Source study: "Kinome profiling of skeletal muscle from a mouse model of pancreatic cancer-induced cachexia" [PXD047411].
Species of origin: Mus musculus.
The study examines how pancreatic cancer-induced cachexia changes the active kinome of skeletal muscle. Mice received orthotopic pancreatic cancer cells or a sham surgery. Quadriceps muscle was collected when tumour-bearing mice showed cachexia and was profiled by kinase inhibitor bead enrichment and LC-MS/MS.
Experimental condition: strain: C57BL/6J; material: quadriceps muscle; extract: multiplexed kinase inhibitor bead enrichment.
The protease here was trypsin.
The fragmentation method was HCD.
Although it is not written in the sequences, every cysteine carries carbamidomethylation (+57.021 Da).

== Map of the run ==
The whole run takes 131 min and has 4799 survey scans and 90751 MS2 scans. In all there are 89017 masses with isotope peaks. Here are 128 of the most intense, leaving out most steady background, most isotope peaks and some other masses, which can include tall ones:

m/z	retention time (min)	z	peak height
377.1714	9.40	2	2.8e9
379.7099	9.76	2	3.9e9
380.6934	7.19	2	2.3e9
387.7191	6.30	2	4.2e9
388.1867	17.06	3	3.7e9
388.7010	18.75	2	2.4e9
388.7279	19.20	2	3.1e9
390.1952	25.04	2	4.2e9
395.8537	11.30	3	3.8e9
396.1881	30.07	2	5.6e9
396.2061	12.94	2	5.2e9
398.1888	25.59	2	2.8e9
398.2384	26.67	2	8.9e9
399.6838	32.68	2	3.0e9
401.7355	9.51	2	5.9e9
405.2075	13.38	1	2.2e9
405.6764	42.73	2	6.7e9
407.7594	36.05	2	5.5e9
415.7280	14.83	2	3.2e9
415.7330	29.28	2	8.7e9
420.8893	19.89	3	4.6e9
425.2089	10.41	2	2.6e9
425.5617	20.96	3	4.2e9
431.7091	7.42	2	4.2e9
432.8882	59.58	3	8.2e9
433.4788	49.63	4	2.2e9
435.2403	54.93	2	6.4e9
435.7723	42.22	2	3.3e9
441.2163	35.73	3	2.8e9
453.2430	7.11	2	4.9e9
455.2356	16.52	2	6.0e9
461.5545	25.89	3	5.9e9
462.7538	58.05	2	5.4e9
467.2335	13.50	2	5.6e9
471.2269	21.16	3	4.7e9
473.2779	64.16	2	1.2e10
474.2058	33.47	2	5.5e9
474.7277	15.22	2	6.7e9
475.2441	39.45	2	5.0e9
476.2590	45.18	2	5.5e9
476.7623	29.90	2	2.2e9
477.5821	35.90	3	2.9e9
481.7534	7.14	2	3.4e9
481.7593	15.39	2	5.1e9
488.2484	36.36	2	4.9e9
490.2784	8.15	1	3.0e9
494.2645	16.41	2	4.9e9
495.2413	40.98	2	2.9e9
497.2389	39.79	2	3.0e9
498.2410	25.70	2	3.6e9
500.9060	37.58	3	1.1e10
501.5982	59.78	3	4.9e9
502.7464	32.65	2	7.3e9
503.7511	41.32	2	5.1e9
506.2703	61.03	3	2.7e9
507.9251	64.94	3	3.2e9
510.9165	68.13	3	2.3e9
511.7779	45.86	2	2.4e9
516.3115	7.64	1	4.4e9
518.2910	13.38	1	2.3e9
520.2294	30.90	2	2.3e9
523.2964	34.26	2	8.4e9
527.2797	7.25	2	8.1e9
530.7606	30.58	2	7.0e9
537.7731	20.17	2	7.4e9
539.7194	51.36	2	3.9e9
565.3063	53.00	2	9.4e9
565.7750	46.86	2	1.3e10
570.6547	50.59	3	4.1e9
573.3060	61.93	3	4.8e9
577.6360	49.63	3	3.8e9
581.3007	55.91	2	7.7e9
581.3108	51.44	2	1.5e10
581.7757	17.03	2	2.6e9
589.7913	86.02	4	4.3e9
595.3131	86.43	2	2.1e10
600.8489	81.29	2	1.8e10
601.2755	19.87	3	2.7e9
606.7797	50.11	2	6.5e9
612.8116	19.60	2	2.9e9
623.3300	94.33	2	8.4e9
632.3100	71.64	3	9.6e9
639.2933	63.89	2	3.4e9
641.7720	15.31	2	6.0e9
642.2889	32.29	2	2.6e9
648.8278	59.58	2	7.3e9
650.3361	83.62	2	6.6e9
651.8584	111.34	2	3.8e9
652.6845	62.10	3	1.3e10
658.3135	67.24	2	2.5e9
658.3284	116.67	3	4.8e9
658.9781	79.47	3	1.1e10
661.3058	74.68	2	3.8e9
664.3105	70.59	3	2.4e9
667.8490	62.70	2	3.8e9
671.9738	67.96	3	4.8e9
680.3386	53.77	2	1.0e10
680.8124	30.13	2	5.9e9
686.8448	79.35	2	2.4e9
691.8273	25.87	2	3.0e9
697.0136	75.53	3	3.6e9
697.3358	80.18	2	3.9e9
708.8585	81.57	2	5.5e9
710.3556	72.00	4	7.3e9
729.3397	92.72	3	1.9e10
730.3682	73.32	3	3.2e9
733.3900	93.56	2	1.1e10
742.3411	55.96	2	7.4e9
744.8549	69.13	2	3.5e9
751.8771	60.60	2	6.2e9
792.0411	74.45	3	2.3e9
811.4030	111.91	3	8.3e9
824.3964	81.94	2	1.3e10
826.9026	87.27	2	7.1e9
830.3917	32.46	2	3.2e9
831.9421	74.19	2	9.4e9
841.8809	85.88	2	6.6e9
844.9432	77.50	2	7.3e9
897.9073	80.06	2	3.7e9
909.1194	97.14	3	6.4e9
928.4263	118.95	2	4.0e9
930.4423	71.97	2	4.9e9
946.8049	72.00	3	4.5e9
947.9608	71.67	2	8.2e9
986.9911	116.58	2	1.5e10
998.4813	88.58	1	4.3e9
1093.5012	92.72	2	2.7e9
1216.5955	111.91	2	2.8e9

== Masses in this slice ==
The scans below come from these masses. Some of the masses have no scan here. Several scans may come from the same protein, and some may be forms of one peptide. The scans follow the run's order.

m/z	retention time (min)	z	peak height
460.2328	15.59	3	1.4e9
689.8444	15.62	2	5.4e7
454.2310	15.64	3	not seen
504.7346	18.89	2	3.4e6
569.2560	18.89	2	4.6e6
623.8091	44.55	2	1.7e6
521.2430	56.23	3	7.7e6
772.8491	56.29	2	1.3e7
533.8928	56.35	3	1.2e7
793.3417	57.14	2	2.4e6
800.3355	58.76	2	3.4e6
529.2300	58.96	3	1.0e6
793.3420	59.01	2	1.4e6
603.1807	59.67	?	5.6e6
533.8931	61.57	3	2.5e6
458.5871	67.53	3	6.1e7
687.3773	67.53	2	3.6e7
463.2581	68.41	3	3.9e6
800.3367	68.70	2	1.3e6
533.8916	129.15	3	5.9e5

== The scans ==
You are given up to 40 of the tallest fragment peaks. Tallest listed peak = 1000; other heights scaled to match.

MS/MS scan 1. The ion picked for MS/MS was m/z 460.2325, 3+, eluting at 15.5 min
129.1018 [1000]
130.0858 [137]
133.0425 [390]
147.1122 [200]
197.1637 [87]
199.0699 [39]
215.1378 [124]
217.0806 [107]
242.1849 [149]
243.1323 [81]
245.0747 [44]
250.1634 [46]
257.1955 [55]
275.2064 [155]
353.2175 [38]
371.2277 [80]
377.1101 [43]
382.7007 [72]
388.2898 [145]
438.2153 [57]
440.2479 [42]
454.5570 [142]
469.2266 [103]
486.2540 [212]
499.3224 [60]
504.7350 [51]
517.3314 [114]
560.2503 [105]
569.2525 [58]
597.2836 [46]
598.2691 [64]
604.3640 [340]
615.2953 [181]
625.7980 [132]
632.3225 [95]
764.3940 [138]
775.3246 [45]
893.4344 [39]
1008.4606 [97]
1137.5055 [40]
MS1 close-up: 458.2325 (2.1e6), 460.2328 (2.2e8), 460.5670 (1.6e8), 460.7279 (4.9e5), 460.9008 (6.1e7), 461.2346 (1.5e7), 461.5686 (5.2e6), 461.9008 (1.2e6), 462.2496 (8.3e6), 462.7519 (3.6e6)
ID: KLEDECSELKK
Match confidence: 99%
Fragment annotation: 147.1122 y1, 275.2064 y2, 388.2898 y3, 517.3314 y4, 604.3640 y5, 764.3940 y6, 382.7007 y6^2+, 893.4344 y7, 1008.4606 y8, 504.7350 y8^2+, 1137.5055 y9, 569.2525 y9^2+, 625.7980 y10^2+, 242.1849 b2, 371.2277 b3, 486.2540 b4, 615.2953 b5, 775.3246 b6, 129.1018 y1-H2O, 130.0858 y1-NH3, 257.1955 y2-H2O, 499.3224 y4-H2O, 250.1634 y4-H2O^2+, 438.2153 y7-H2O^2+, 560.2503 y9-H2O^2+, 353.2175 b3-H2O, 469.2266 b4-NH3, 597.2836 b5-H2O, 598.2691 b5-NH3, 454.5570 parent-NH3^3+, 199.0699 SE-H2O internal, 215.1378 LE-CO internal, 217.0806 SE internal, 243.1323 LE internal, 245.0747 ED internal, 377.1101 ECS internal, 133.0425 imm C(cam)

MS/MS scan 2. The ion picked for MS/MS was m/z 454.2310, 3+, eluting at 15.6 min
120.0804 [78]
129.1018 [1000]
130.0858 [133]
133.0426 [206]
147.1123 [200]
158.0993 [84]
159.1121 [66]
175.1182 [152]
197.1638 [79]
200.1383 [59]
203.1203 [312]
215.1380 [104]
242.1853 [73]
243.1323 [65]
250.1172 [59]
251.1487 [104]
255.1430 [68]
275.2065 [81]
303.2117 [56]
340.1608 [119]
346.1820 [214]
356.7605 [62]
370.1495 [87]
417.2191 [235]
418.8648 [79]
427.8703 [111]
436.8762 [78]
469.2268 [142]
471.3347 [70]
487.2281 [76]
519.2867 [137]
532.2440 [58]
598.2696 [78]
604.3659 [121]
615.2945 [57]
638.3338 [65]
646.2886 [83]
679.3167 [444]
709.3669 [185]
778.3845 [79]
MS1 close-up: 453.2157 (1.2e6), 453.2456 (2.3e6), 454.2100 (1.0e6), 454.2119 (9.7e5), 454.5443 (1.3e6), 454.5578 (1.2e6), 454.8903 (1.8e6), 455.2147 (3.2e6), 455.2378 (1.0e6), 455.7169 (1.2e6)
ID: KLED[Dehydrated]ECSELKK
Match confidence: 15%
Next best: KLEDE[Dehydrated]CSELKK (confidence 10%); KLEDECS[Dehydrated]ELKK (confidence 5%); something unlisted (confidence 70%)
These differ only in where the modification sits.
Fragment annotation, taking the likeliest candidate: 147.1123 y1, 275.2065 y2, 604.3659 y5, 242.1853 b2, 129.1018 y1-H2O, 130.0858 y1-NH3, 487.2281 y8-NH3^2+, 133.0426 imm C(cam)

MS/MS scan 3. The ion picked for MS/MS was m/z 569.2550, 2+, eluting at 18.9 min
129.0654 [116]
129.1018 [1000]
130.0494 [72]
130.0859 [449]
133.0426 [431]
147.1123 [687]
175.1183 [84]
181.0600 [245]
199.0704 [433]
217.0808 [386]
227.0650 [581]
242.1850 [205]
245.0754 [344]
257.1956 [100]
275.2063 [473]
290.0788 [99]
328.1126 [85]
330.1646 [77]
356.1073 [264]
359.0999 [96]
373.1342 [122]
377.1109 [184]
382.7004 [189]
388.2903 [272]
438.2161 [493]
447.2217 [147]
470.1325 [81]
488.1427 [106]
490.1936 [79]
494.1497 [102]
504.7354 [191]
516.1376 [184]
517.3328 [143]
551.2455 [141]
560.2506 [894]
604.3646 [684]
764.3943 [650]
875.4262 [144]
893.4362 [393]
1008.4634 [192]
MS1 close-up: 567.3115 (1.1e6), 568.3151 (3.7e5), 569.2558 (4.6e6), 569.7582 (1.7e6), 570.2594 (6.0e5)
Relative to scan 1, this peptide measures about 241.18 Da lighter. Shared peaks include that scan's y3, y4, y5, y6, y6^2+, y7, y8 and y8^2+. Shifted by that mass: that scan's b4 to 245.0754 (b2 here).
ID: EDECSELKK
Match confidence: 99%
Fragment annotation: 147.1123 y1, 275.2063 y2, 388.2903 y3, 517.3328 y4, 604.3646 y5, 764.3943 y6, 382.7004 y6^2+, 893.4362 y7, 447.2217 y7^2+, 1008.4634 y8, 504.7354 y8^2+, 245.0754 b2, 129.1018 y1-H2O, 130.0859 y1-NH3, 257.1956 y2-H2O, 875.4262 y7-H2O, 438.2161 y7-H2O^2+, 227.0650 b2-H2O, 356.1073 b3-H2O, 516.1376 b4-H2O, 217.0808 a2, 560.2506 parent-H2O^2+, 242.1850 LK internal, 290.0788 EC internal, 330.1646 SEL internal, 359.0999 ECS-H2O internal, 377.1109 ECS internal, 490.1936 CSEL internal, 133.0426 imm C(cam)

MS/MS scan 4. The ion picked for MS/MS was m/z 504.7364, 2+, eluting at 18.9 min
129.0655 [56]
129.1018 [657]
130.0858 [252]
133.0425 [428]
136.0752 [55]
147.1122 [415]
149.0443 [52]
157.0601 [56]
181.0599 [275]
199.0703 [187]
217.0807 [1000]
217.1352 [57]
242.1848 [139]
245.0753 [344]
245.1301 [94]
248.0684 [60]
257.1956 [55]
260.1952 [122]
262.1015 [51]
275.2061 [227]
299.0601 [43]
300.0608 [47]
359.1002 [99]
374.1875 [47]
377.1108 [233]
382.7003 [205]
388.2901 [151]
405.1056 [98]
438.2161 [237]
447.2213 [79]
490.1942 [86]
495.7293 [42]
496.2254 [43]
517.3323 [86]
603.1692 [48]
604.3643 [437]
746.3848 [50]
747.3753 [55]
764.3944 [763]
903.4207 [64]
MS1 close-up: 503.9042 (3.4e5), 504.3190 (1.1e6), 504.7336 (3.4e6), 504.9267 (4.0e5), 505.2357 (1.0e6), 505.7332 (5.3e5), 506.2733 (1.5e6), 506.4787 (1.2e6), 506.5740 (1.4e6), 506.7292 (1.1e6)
Against scan 3, the neutral mass is about 129.04 Da lighter. The two peak together, so the shorter may have broken off the longer in the ion source. The peaks in common include scan 3's y1, y2, y3, y4, y5, y6, y6^2+ and y7^2+.
ID: DECSELKK
Match confidence: 99%
Fragment annotation: 147.1122 y1, 275.2061 y2, 388.2901 y3, 517.3323 y4, 604.3643 y5, 764.3944 y6, 382.7003 y6^2+, 447.2213 y7^2+, 245.0753 b2, 405.1056 b3, 129.1018 y1-H2O, 130.0858 y1-NH3, 257.1956 y2-H2O, 746.3848 y6-H2O, 374.1875 y6-NH3^2+, 438.2161 y7-H2O^2+, 603.1692 b5-H2O, 217.0807 a2, 377.1108 a3, 495.7293 parent-H2O^2+, 496.2254 parent-NH3^2+, 242.1848 LK internal, 248.0684 CS internal, 490.1942 CSEL internal, 133.0425 imm C(cam)

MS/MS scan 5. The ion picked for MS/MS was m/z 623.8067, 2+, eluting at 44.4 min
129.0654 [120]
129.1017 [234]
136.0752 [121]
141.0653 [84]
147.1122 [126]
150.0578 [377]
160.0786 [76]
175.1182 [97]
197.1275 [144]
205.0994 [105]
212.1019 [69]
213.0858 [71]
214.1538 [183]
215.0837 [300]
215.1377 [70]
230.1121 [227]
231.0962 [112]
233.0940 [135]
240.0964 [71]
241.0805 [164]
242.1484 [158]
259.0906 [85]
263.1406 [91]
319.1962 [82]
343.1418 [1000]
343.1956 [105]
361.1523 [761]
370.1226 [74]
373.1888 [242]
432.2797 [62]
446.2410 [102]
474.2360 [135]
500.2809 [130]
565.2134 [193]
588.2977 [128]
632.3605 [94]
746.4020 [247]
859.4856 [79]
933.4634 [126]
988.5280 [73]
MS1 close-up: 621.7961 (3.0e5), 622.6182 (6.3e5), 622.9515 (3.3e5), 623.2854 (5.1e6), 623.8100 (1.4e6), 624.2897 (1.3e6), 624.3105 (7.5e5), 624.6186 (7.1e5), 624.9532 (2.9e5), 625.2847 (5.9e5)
ID: EEEINAELTAK
Match confidence: 99%
Fragment annotation: 147.1122 y1, 319.1962 y3, 432.2797 y4, 632.3605 y6, 746.4020 y7, 859.4856 y8, 988.5280 y9, 259.0906 b2, 129.1017 y1-H2O, 241.0805 b2-H2O, 370.1226 b3-H2O, 231.0962 a2

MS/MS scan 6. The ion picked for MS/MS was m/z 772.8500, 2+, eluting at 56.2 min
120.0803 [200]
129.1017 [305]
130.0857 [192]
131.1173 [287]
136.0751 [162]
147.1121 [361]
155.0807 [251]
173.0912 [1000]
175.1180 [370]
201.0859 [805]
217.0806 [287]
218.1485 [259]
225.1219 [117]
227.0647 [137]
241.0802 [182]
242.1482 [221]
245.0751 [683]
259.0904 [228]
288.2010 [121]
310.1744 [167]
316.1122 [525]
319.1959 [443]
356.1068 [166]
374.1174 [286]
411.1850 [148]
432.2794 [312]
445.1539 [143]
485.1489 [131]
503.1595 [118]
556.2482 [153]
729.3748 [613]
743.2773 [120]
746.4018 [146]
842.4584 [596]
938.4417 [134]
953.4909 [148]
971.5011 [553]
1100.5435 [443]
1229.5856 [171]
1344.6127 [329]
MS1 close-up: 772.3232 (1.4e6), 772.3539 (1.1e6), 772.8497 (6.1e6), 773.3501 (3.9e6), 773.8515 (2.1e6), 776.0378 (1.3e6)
Relative to scan 5, the neutral mass is about 298.09 Da heavier. The peaks in common include scan 5's y1, y3 and y4.
ID: AEDEEEIN[Ammonia-loss]AELTAK
Match confidence: 70%
Next best: something unlisted (confidence 30%)
Fragment annotation: 147.1121 y1, 218.1485 y2, 319.1959 y3, 432.2794 y4, 729.3748 y7, 842.4584 y8, 971.5011 y9, 1100.5435 y10, 1229.5856 y11, 1344.6127 y12, 201.0859 b2, 316.1122 b3, 445.1539 b4, 129.1017 y1-H2O, 130.0857 y1-NH3, 953.4909 y9-H2O, 173.0912 a2, 217.0806 ED-CO internal, 227.0647 ED-H2O internal, 241.0802 EE-H2O internal, 245.0751 ED internal, 259.0904 EE internal, 356.1068 EDE-H2O internal, 374.1174 EDE internal, 411.1850 EIN[Ammonia-loss]A internal, 503.1595 EDEE internal

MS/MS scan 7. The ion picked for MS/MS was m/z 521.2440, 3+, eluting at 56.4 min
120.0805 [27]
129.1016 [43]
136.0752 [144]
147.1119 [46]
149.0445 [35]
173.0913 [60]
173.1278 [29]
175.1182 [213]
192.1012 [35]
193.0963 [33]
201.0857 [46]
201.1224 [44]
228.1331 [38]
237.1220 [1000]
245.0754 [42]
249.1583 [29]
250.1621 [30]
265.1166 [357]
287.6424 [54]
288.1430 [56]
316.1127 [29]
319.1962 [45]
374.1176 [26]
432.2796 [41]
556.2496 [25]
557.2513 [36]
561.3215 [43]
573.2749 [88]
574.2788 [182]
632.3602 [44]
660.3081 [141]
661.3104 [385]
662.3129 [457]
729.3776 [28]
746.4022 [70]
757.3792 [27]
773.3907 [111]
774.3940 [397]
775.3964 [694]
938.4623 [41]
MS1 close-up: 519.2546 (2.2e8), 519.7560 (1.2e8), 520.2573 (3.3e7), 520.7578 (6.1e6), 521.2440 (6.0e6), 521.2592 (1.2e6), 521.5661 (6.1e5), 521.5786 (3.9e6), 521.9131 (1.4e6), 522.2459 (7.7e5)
Compared with scan 5, the neutral mass is about 315.11 Da heavier. The peaks in common include scan 5's y1, y3, y4, y6 and y7.
ID: AEDEEEINAELTAK
Match confidence: 90%
Fragment annotation: 147.1119 y1, 319.1962 y3, 432.2796 y4, 561.3215 y5, 632.3602 y6, 746.4022 y7, 201.0857 b2, 316.1127 b3, 129.1016 y1-H2O, 201.1224 y2-NH3, 729.3776 y7-NH3, 173.0913 a2

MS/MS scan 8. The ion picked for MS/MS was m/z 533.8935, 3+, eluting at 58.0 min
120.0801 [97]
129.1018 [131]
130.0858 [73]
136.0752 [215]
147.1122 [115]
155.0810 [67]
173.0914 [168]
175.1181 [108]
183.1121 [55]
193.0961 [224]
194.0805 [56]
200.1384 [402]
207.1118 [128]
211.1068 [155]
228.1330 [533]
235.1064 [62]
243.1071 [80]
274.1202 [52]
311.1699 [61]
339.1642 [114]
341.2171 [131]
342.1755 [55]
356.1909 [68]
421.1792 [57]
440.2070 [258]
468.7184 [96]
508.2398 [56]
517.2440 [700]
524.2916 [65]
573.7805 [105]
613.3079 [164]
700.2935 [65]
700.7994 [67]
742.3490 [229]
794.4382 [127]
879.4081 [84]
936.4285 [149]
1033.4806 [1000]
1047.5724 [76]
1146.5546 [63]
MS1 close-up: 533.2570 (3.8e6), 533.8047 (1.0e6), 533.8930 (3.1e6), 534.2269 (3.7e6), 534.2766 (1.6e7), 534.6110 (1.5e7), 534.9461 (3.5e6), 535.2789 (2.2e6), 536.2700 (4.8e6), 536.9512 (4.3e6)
ID: AEDEEEINAELTAK with a calcium ion in place of two protons (+37.947 Da); the site is not settled
Match confidence: 40%
Next best: something unlisted (confidence 60%)
Fragment annotation: 147.1122 y1, 700.2935 y12^2+, 129.1018 y1-H2O, 130.0858 y1-NH3, 200.1384 y2-H2O, 173.0914 a2, 700.7994 y12^2+ M+1

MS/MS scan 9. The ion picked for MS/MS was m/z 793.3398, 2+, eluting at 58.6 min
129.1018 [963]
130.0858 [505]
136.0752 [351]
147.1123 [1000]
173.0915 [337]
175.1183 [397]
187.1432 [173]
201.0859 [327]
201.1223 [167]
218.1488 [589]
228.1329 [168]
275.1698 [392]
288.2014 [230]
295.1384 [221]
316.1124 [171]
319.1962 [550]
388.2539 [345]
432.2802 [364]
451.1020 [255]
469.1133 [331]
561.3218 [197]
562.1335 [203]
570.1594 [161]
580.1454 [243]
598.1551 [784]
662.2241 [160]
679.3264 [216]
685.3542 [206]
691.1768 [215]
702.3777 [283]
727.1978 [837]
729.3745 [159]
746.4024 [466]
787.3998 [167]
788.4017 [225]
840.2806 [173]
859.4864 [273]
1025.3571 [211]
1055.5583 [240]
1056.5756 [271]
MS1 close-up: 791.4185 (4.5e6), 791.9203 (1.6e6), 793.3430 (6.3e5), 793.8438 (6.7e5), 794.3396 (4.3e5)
Against scan 7, the neutral mass is about 23.95 Da heavier. The peaks in common include that scan's b2, b3, y1, y3, y4, y5 and y7.
ID: AEDEEEINAELTAK and an aluminium ion in place of three protons (+23.958 Da), position not fixed by the fragments
Match confidence: 90%
Fragment annotation: 147.1123 y1, 218.1488 y2, 319.1962 y3, 432.2802 y4, 561.3218 y5, 746.4024 y7, 859.4864 y8, 201.0859 b2, 316.1124 b3, 469.1133 b4, 598.1551 b5, 727.1978 b6, 840.2806 b7, 1025.3571 b9, 129.1018 y1-H2O, 130.0858 y1-NH3, 201.1223 y2-NH3, 729.3745 y7-NH3, 451.1020 b4-H2O, 580.1454 b5-H2O, 173.0915 a2, 570.1594 a5, 228.1329 IN internal

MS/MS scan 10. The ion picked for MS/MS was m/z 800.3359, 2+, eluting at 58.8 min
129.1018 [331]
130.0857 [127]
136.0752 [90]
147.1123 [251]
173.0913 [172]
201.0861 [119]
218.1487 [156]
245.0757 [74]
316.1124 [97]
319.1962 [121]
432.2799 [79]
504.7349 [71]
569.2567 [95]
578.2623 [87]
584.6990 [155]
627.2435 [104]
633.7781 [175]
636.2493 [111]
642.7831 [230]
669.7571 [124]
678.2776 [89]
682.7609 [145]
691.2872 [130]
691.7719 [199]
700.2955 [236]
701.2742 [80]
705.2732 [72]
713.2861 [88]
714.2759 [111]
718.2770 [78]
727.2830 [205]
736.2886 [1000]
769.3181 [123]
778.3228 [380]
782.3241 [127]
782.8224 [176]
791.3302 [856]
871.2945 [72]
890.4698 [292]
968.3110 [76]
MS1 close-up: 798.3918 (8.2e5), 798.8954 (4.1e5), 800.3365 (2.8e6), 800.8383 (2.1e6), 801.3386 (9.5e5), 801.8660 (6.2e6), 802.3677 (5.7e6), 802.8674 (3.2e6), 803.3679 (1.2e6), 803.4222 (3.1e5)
Relative to scan 7, this peptide measures about 37.95 Da heavier. Shared peaks include scan 7's b2, b3, y1, y3 and y4.
ID: AEDEEEINAELTAK with a calcium ion in place of two protons (+37.947 Da); the site is not settled
Match confidence: 90%
Fragment annotation: 147.1123 y1, 218.1487 y2, 319.1962 y3, 432.2799 y4, 578.2623 y10^2+, 642.7831 y11^2+, 700.2955 y12^2+, 201.0861 b2, 316.1124 b3, 968.3110 b8, 129.1018 y1-H2O, 130.0857 y1-NH3, 504.7349 y9-H2O^2+, 569.2567 y10-H2O^2+, 633.7781 y11-H2O^2+, 691.2872 y12-H2O^2+, 173.0913 a2, 791.3302 parent-H2O^2+, 245.0757 ED internal

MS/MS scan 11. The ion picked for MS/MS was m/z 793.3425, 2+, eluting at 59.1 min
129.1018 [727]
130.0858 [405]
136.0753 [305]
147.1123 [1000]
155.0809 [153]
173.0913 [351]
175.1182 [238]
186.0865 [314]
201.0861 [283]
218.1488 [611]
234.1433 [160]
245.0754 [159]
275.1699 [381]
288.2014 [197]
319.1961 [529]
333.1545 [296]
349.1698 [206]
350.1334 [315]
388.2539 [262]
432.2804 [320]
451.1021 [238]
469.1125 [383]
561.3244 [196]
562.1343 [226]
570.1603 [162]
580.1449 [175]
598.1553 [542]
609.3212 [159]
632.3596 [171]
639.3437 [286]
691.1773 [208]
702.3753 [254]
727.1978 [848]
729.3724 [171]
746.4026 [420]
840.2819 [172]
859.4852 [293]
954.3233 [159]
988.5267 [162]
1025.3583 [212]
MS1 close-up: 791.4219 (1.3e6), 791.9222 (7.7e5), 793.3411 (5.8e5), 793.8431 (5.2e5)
Same precursor as scan 9. Shared peaks include that scan's b9, y1, y2, y3, y4, y5, y7 and y8.
ID: AEDEEEINAELTAK and an aluminium ion in place of three protons (+23.958 Da), position not fixed by the fragments
Match confidence: 90%
Fragment annotation: 147.1123 y1, 218.1488 y2, 319.1961 y3, 432.2804 y4, 561.3244 y5, 632.3596 y6, 746.4026 y7, 859.4852 y8, 988.5267 y9, 201.0861 b2, 469.1125 b4, 598.1553 b5, 727.1978 b6, 840.2819 b7, 954.3233 b8, 1025.3583 b9, 129.1018 y1-H2O, 130.0858 y1-NH3, 729.3724 y7-NH3, 451.1021 b4-H2O, 580.1449 b5-H2O, 173.0913 a2, 570.1603 a5, 186.0865 NA internal, 245.0754 ED internal

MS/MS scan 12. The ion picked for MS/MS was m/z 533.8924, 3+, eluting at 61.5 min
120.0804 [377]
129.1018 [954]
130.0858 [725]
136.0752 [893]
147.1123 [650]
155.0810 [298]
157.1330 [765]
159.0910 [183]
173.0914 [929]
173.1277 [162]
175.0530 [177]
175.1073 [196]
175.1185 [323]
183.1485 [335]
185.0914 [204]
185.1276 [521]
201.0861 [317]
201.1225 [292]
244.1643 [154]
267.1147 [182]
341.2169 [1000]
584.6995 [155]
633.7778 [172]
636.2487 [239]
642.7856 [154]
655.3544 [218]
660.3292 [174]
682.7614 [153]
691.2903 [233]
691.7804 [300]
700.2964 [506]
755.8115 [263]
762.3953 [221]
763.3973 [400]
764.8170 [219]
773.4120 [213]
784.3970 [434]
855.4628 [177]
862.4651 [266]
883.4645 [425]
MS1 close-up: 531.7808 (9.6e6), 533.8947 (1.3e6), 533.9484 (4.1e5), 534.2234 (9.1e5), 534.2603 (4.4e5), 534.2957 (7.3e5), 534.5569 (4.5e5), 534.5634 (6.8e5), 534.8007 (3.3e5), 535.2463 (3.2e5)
ID: AEDEEEINAELTAK and a calcium ion in place of two protons (+37.947 Da), position not fixed by the fragments
Match confidence: 40%
Next best: something unlisted (confidence 60%)
Fragment annotation: 147.1123 y1, 642.7856 y11^2+, 700.2964 y12^2+, 764.8170 y13^2+, 201.0861 b2, 129.1018 y1-H2O, 130.0858 y1-NH3, 201.1225 y2-NH3, 633.7778 y11-H2O^2+, 691.2903 y12-H2O^2+, 691.7804 y12-NH3^2+, 755.8115 y13-H2O^2+, 173.0914 a2

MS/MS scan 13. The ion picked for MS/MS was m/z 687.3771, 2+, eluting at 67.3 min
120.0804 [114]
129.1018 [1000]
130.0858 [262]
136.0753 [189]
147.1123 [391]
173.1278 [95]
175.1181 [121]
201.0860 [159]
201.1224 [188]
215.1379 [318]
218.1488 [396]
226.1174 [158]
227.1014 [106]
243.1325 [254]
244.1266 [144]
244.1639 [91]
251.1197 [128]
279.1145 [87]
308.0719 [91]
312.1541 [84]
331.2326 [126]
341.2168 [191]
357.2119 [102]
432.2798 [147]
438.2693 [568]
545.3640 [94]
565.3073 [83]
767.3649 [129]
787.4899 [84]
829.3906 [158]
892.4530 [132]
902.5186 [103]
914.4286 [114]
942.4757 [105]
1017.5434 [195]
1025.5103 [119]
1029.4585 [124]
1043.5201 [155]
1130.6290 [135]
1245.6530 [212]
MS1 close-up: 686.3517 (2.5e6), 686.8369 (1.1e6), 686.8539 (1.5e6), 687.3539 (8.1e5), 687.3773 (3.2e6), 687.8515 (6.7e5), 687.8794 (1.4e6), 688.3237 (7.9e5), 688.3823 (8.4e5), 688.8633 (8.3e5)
ID: KDIDDLELTLAK
Match confidence: 99%
Fragment annotation: 147.1123 y1, 218.1488 y2, 331.2326 y3, 432.2798 y4, 545.3640 y5, 787.4899 y7, 902.5186 y8, 1017.5434 y9, 1130.6290 y10, 1245.6530 y11, 244.1266 b2, 357.2119 b3, 829.3906 b7, 942.4757 b8, 1043.5201 b9, 129.1018 y1-H2O, 130.0858 y1-NH3, 201.1224 y2-NH3, 226.1174 b2-H2O, 227.1014 b2-NH3, 1025.5103 b9-H2O, 215.1379 LT internal, 243.1325 LE internal

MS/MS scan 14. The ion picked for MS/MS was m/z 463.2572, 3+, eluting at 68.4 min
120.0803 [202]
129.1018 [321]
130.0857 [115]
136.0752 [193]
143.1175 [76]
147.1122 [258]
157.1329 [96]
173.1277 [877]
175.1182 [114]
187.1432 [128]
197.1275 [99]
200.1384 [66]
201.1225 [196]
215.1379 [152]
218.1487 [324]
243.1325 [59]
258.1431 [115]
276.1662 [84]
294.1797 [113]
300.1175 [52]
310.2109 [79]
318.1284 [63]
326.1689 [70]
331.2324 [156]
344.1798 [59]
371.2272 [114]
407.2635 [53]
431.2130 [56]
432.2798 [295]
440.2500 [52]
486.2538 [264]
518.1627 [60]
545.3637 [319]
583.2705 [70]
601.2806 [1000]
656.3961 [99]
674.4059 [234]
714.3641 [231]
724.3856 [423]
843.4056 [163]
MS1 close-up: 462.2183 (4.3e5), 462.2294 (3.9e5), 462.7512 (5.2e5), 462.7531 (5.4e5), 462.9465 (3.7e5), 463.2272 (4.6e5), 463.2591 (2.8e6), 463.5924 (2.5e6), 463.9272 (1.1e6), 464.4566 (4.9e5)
ID: not identified

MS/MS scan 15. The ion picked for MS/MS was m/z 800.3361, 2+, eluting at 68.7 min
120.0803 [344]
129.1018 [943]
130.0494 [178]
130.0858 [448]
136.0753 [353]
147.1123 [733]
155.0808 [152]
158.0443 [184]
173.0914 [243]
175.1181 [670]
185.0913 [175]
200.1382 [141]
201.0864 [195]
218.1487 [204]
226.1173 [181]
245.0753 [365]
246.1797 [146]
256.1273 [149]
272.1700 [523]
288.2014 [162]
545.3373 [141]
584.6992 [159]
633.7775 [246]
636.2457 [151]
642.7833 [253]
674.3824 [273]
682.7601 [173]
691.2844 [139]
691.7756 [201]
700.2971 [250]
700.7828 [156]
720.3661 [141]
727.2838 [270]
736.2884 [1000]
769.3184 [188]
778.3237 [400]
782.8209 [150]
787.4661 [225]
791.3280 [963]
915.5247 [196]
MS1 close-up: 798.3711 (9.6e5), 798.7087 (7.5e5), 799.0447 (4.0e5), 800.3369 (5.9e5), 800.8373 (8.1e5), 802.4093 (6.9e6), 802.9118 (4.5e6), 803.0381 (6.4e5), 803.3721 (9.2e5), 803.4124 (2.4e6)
ID: AEDEEEINAELTAK and a calcium ion in place of two protons (+37.947 Da), position not fixed by the fragments
Match confidence: 35%
Next best: something unlisted (confidence 65%)
Fragment annotation: 147.1123 y1, 218.1487 y2, 642.7833 y11^2+, 700.2971 y12^2+, 201.0864 b2, 129.1018 y1-H2O, 130.0858 y1-NH3, 200.1382 y2-H2O, 633.7775 y11-H2O^2+, 691.2844 y12-H2O^2+, 173.0914 a2, 791.3280 parent-H2O^2+

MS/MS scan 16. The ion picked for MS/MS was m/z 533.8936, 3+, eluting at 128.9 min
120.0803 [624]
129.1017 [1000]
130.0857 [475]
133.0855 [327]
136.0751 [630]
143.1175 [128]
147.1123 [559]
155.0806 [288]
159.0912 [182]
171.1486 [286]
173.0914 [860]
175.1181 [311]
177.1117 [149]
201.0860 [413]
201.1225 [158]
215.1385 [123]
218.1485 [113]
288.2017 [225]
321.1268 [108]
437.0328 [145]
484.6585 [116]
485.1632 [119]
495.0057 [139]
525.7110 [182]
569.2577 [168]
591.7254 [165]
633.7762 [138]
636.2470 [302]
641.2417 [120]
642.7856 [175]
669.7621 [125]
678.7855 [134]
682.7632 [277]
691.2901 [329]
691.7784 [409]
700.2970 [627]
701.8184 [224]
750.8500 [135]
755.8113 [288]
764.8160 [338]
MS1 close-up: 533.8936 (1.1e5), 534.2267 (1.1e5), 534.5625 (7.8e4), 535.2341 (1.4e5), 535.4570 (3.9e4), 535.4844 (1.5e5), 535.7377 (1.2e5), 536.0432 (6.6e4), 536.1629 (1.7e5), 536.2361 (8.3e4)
ID: AEDEEEINAELTAK + a calcium ion in place of two protons (+37.947 Da) (site open)
Match confidence: 40%
Next best: something unlisted (confidence 60%)
Fragment annotation: 147.1123 y1, 218.1485 y2, 642.7856 y11^2+, 700.2970 y12^2+, 764.8160 y13^2+, 201.0860 b2, 129.1017 y1-H2O, 130.0857 y1-NH3, 201.1225 y2-NH3, 569.2577 y10-H2O^2+, 633.7762 y11-H2O^2+, 691.2901 y12-H2O^2+, 691.7784 y12-NH3^2+, 755.8113 y13-H2O^2+, 173.0914 a2, 215.1385 LT internal

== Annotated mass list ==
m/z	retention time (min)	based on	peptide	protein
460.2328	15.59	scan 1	KLEDECSELKK	Myh4 (or a close relative)
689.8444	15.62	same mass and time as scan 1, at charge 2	KLEDECSELKK	Myh4 (or a close relative)
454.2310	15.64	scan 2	KLED[Dehydrated]ECSELKK (only a guess)	Myh4 (or a close relative), if the peptide is right
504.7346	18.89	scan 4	DECSELKK	Myh4 (or a close relative)
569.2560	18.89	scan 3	EDECSELKK	Myh4 (or a close relative)
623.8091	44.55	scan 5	EEEINAELTAK	Myh4 (or a close relative)
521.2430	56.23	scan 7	AEDEEEINAELTAK	Myh4 (or a close relative)
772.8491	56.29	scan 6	AEDEEEIN[Ammonia-loss]AELTAK (uncertain)	Myh4 (or a close relative), if the peptide is right
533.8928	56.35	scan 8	AEDEEEINAELTAK with a calcium ion in place of two protons (+37.947 Da); the site is not settled (only a guess)	Myh4 (or a close relative), if the peptide is right
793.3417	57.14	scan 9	AEDEEEINAELTAK and an aluminium ion in place of three protons (+23.958 Da), position not fixed by the fragments	Myh4 (or a close relative)
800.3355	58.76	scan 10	AEDEEEINAELTAK + a calcium ion in place of two protons (+37.947 Da) (site open)	Myh4 (or a close relative)
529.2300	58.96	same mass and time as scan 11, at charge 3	AEDEEEINAELTAK plus an aluminium ion in place of three protons (+23.958 Da), site not determined	Myh4 (or a close relative)
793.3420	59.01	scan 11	AEDEEEINAELTAK + an aluminium ion in place of three protons (+23.958 Da) (site open)	Myh4 (or a close relative)
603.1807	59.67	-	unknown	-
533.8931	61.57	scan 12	AEDEEEINAELTAK + a calcium ion in place of two protons (+37.947 Da) (site open) (only a guess)	Myh4 (or a close relative), if the peptide is right
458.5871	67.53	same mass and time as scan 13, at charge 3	KDIDDLELTLAK	Myh4 (or a close relative)
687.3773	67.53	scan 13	KDIDDLELTLAK	Myh4 (or a close relative)
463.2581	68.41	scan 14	unknown	-
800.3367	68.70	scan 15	AEDEEEINAELTAK + a calcium ion in place of two protons (+37.947 Da) (site open) (only a guess)	Myh4 (or a close relative), if the peptide is right
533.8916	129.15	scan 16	AEDEEEINAELTAK + a calcium ion in place of two protons (+37.947 Da) (site open) (only a guess)	Myh4 (or a close relative), if the peptide is right

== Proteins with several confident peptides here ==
- Scans 1, 3, 4, 5, 7, 9, 10, 11 and 13: 6 peptides of Myosin-4 (Myh4, Q5SX39). These scans cover residues 930-943 and 946-967 of its 1939 residues. Each could also come from a close relative. Scans 2, 6, 8, 12, 15 and 16 may belong here too.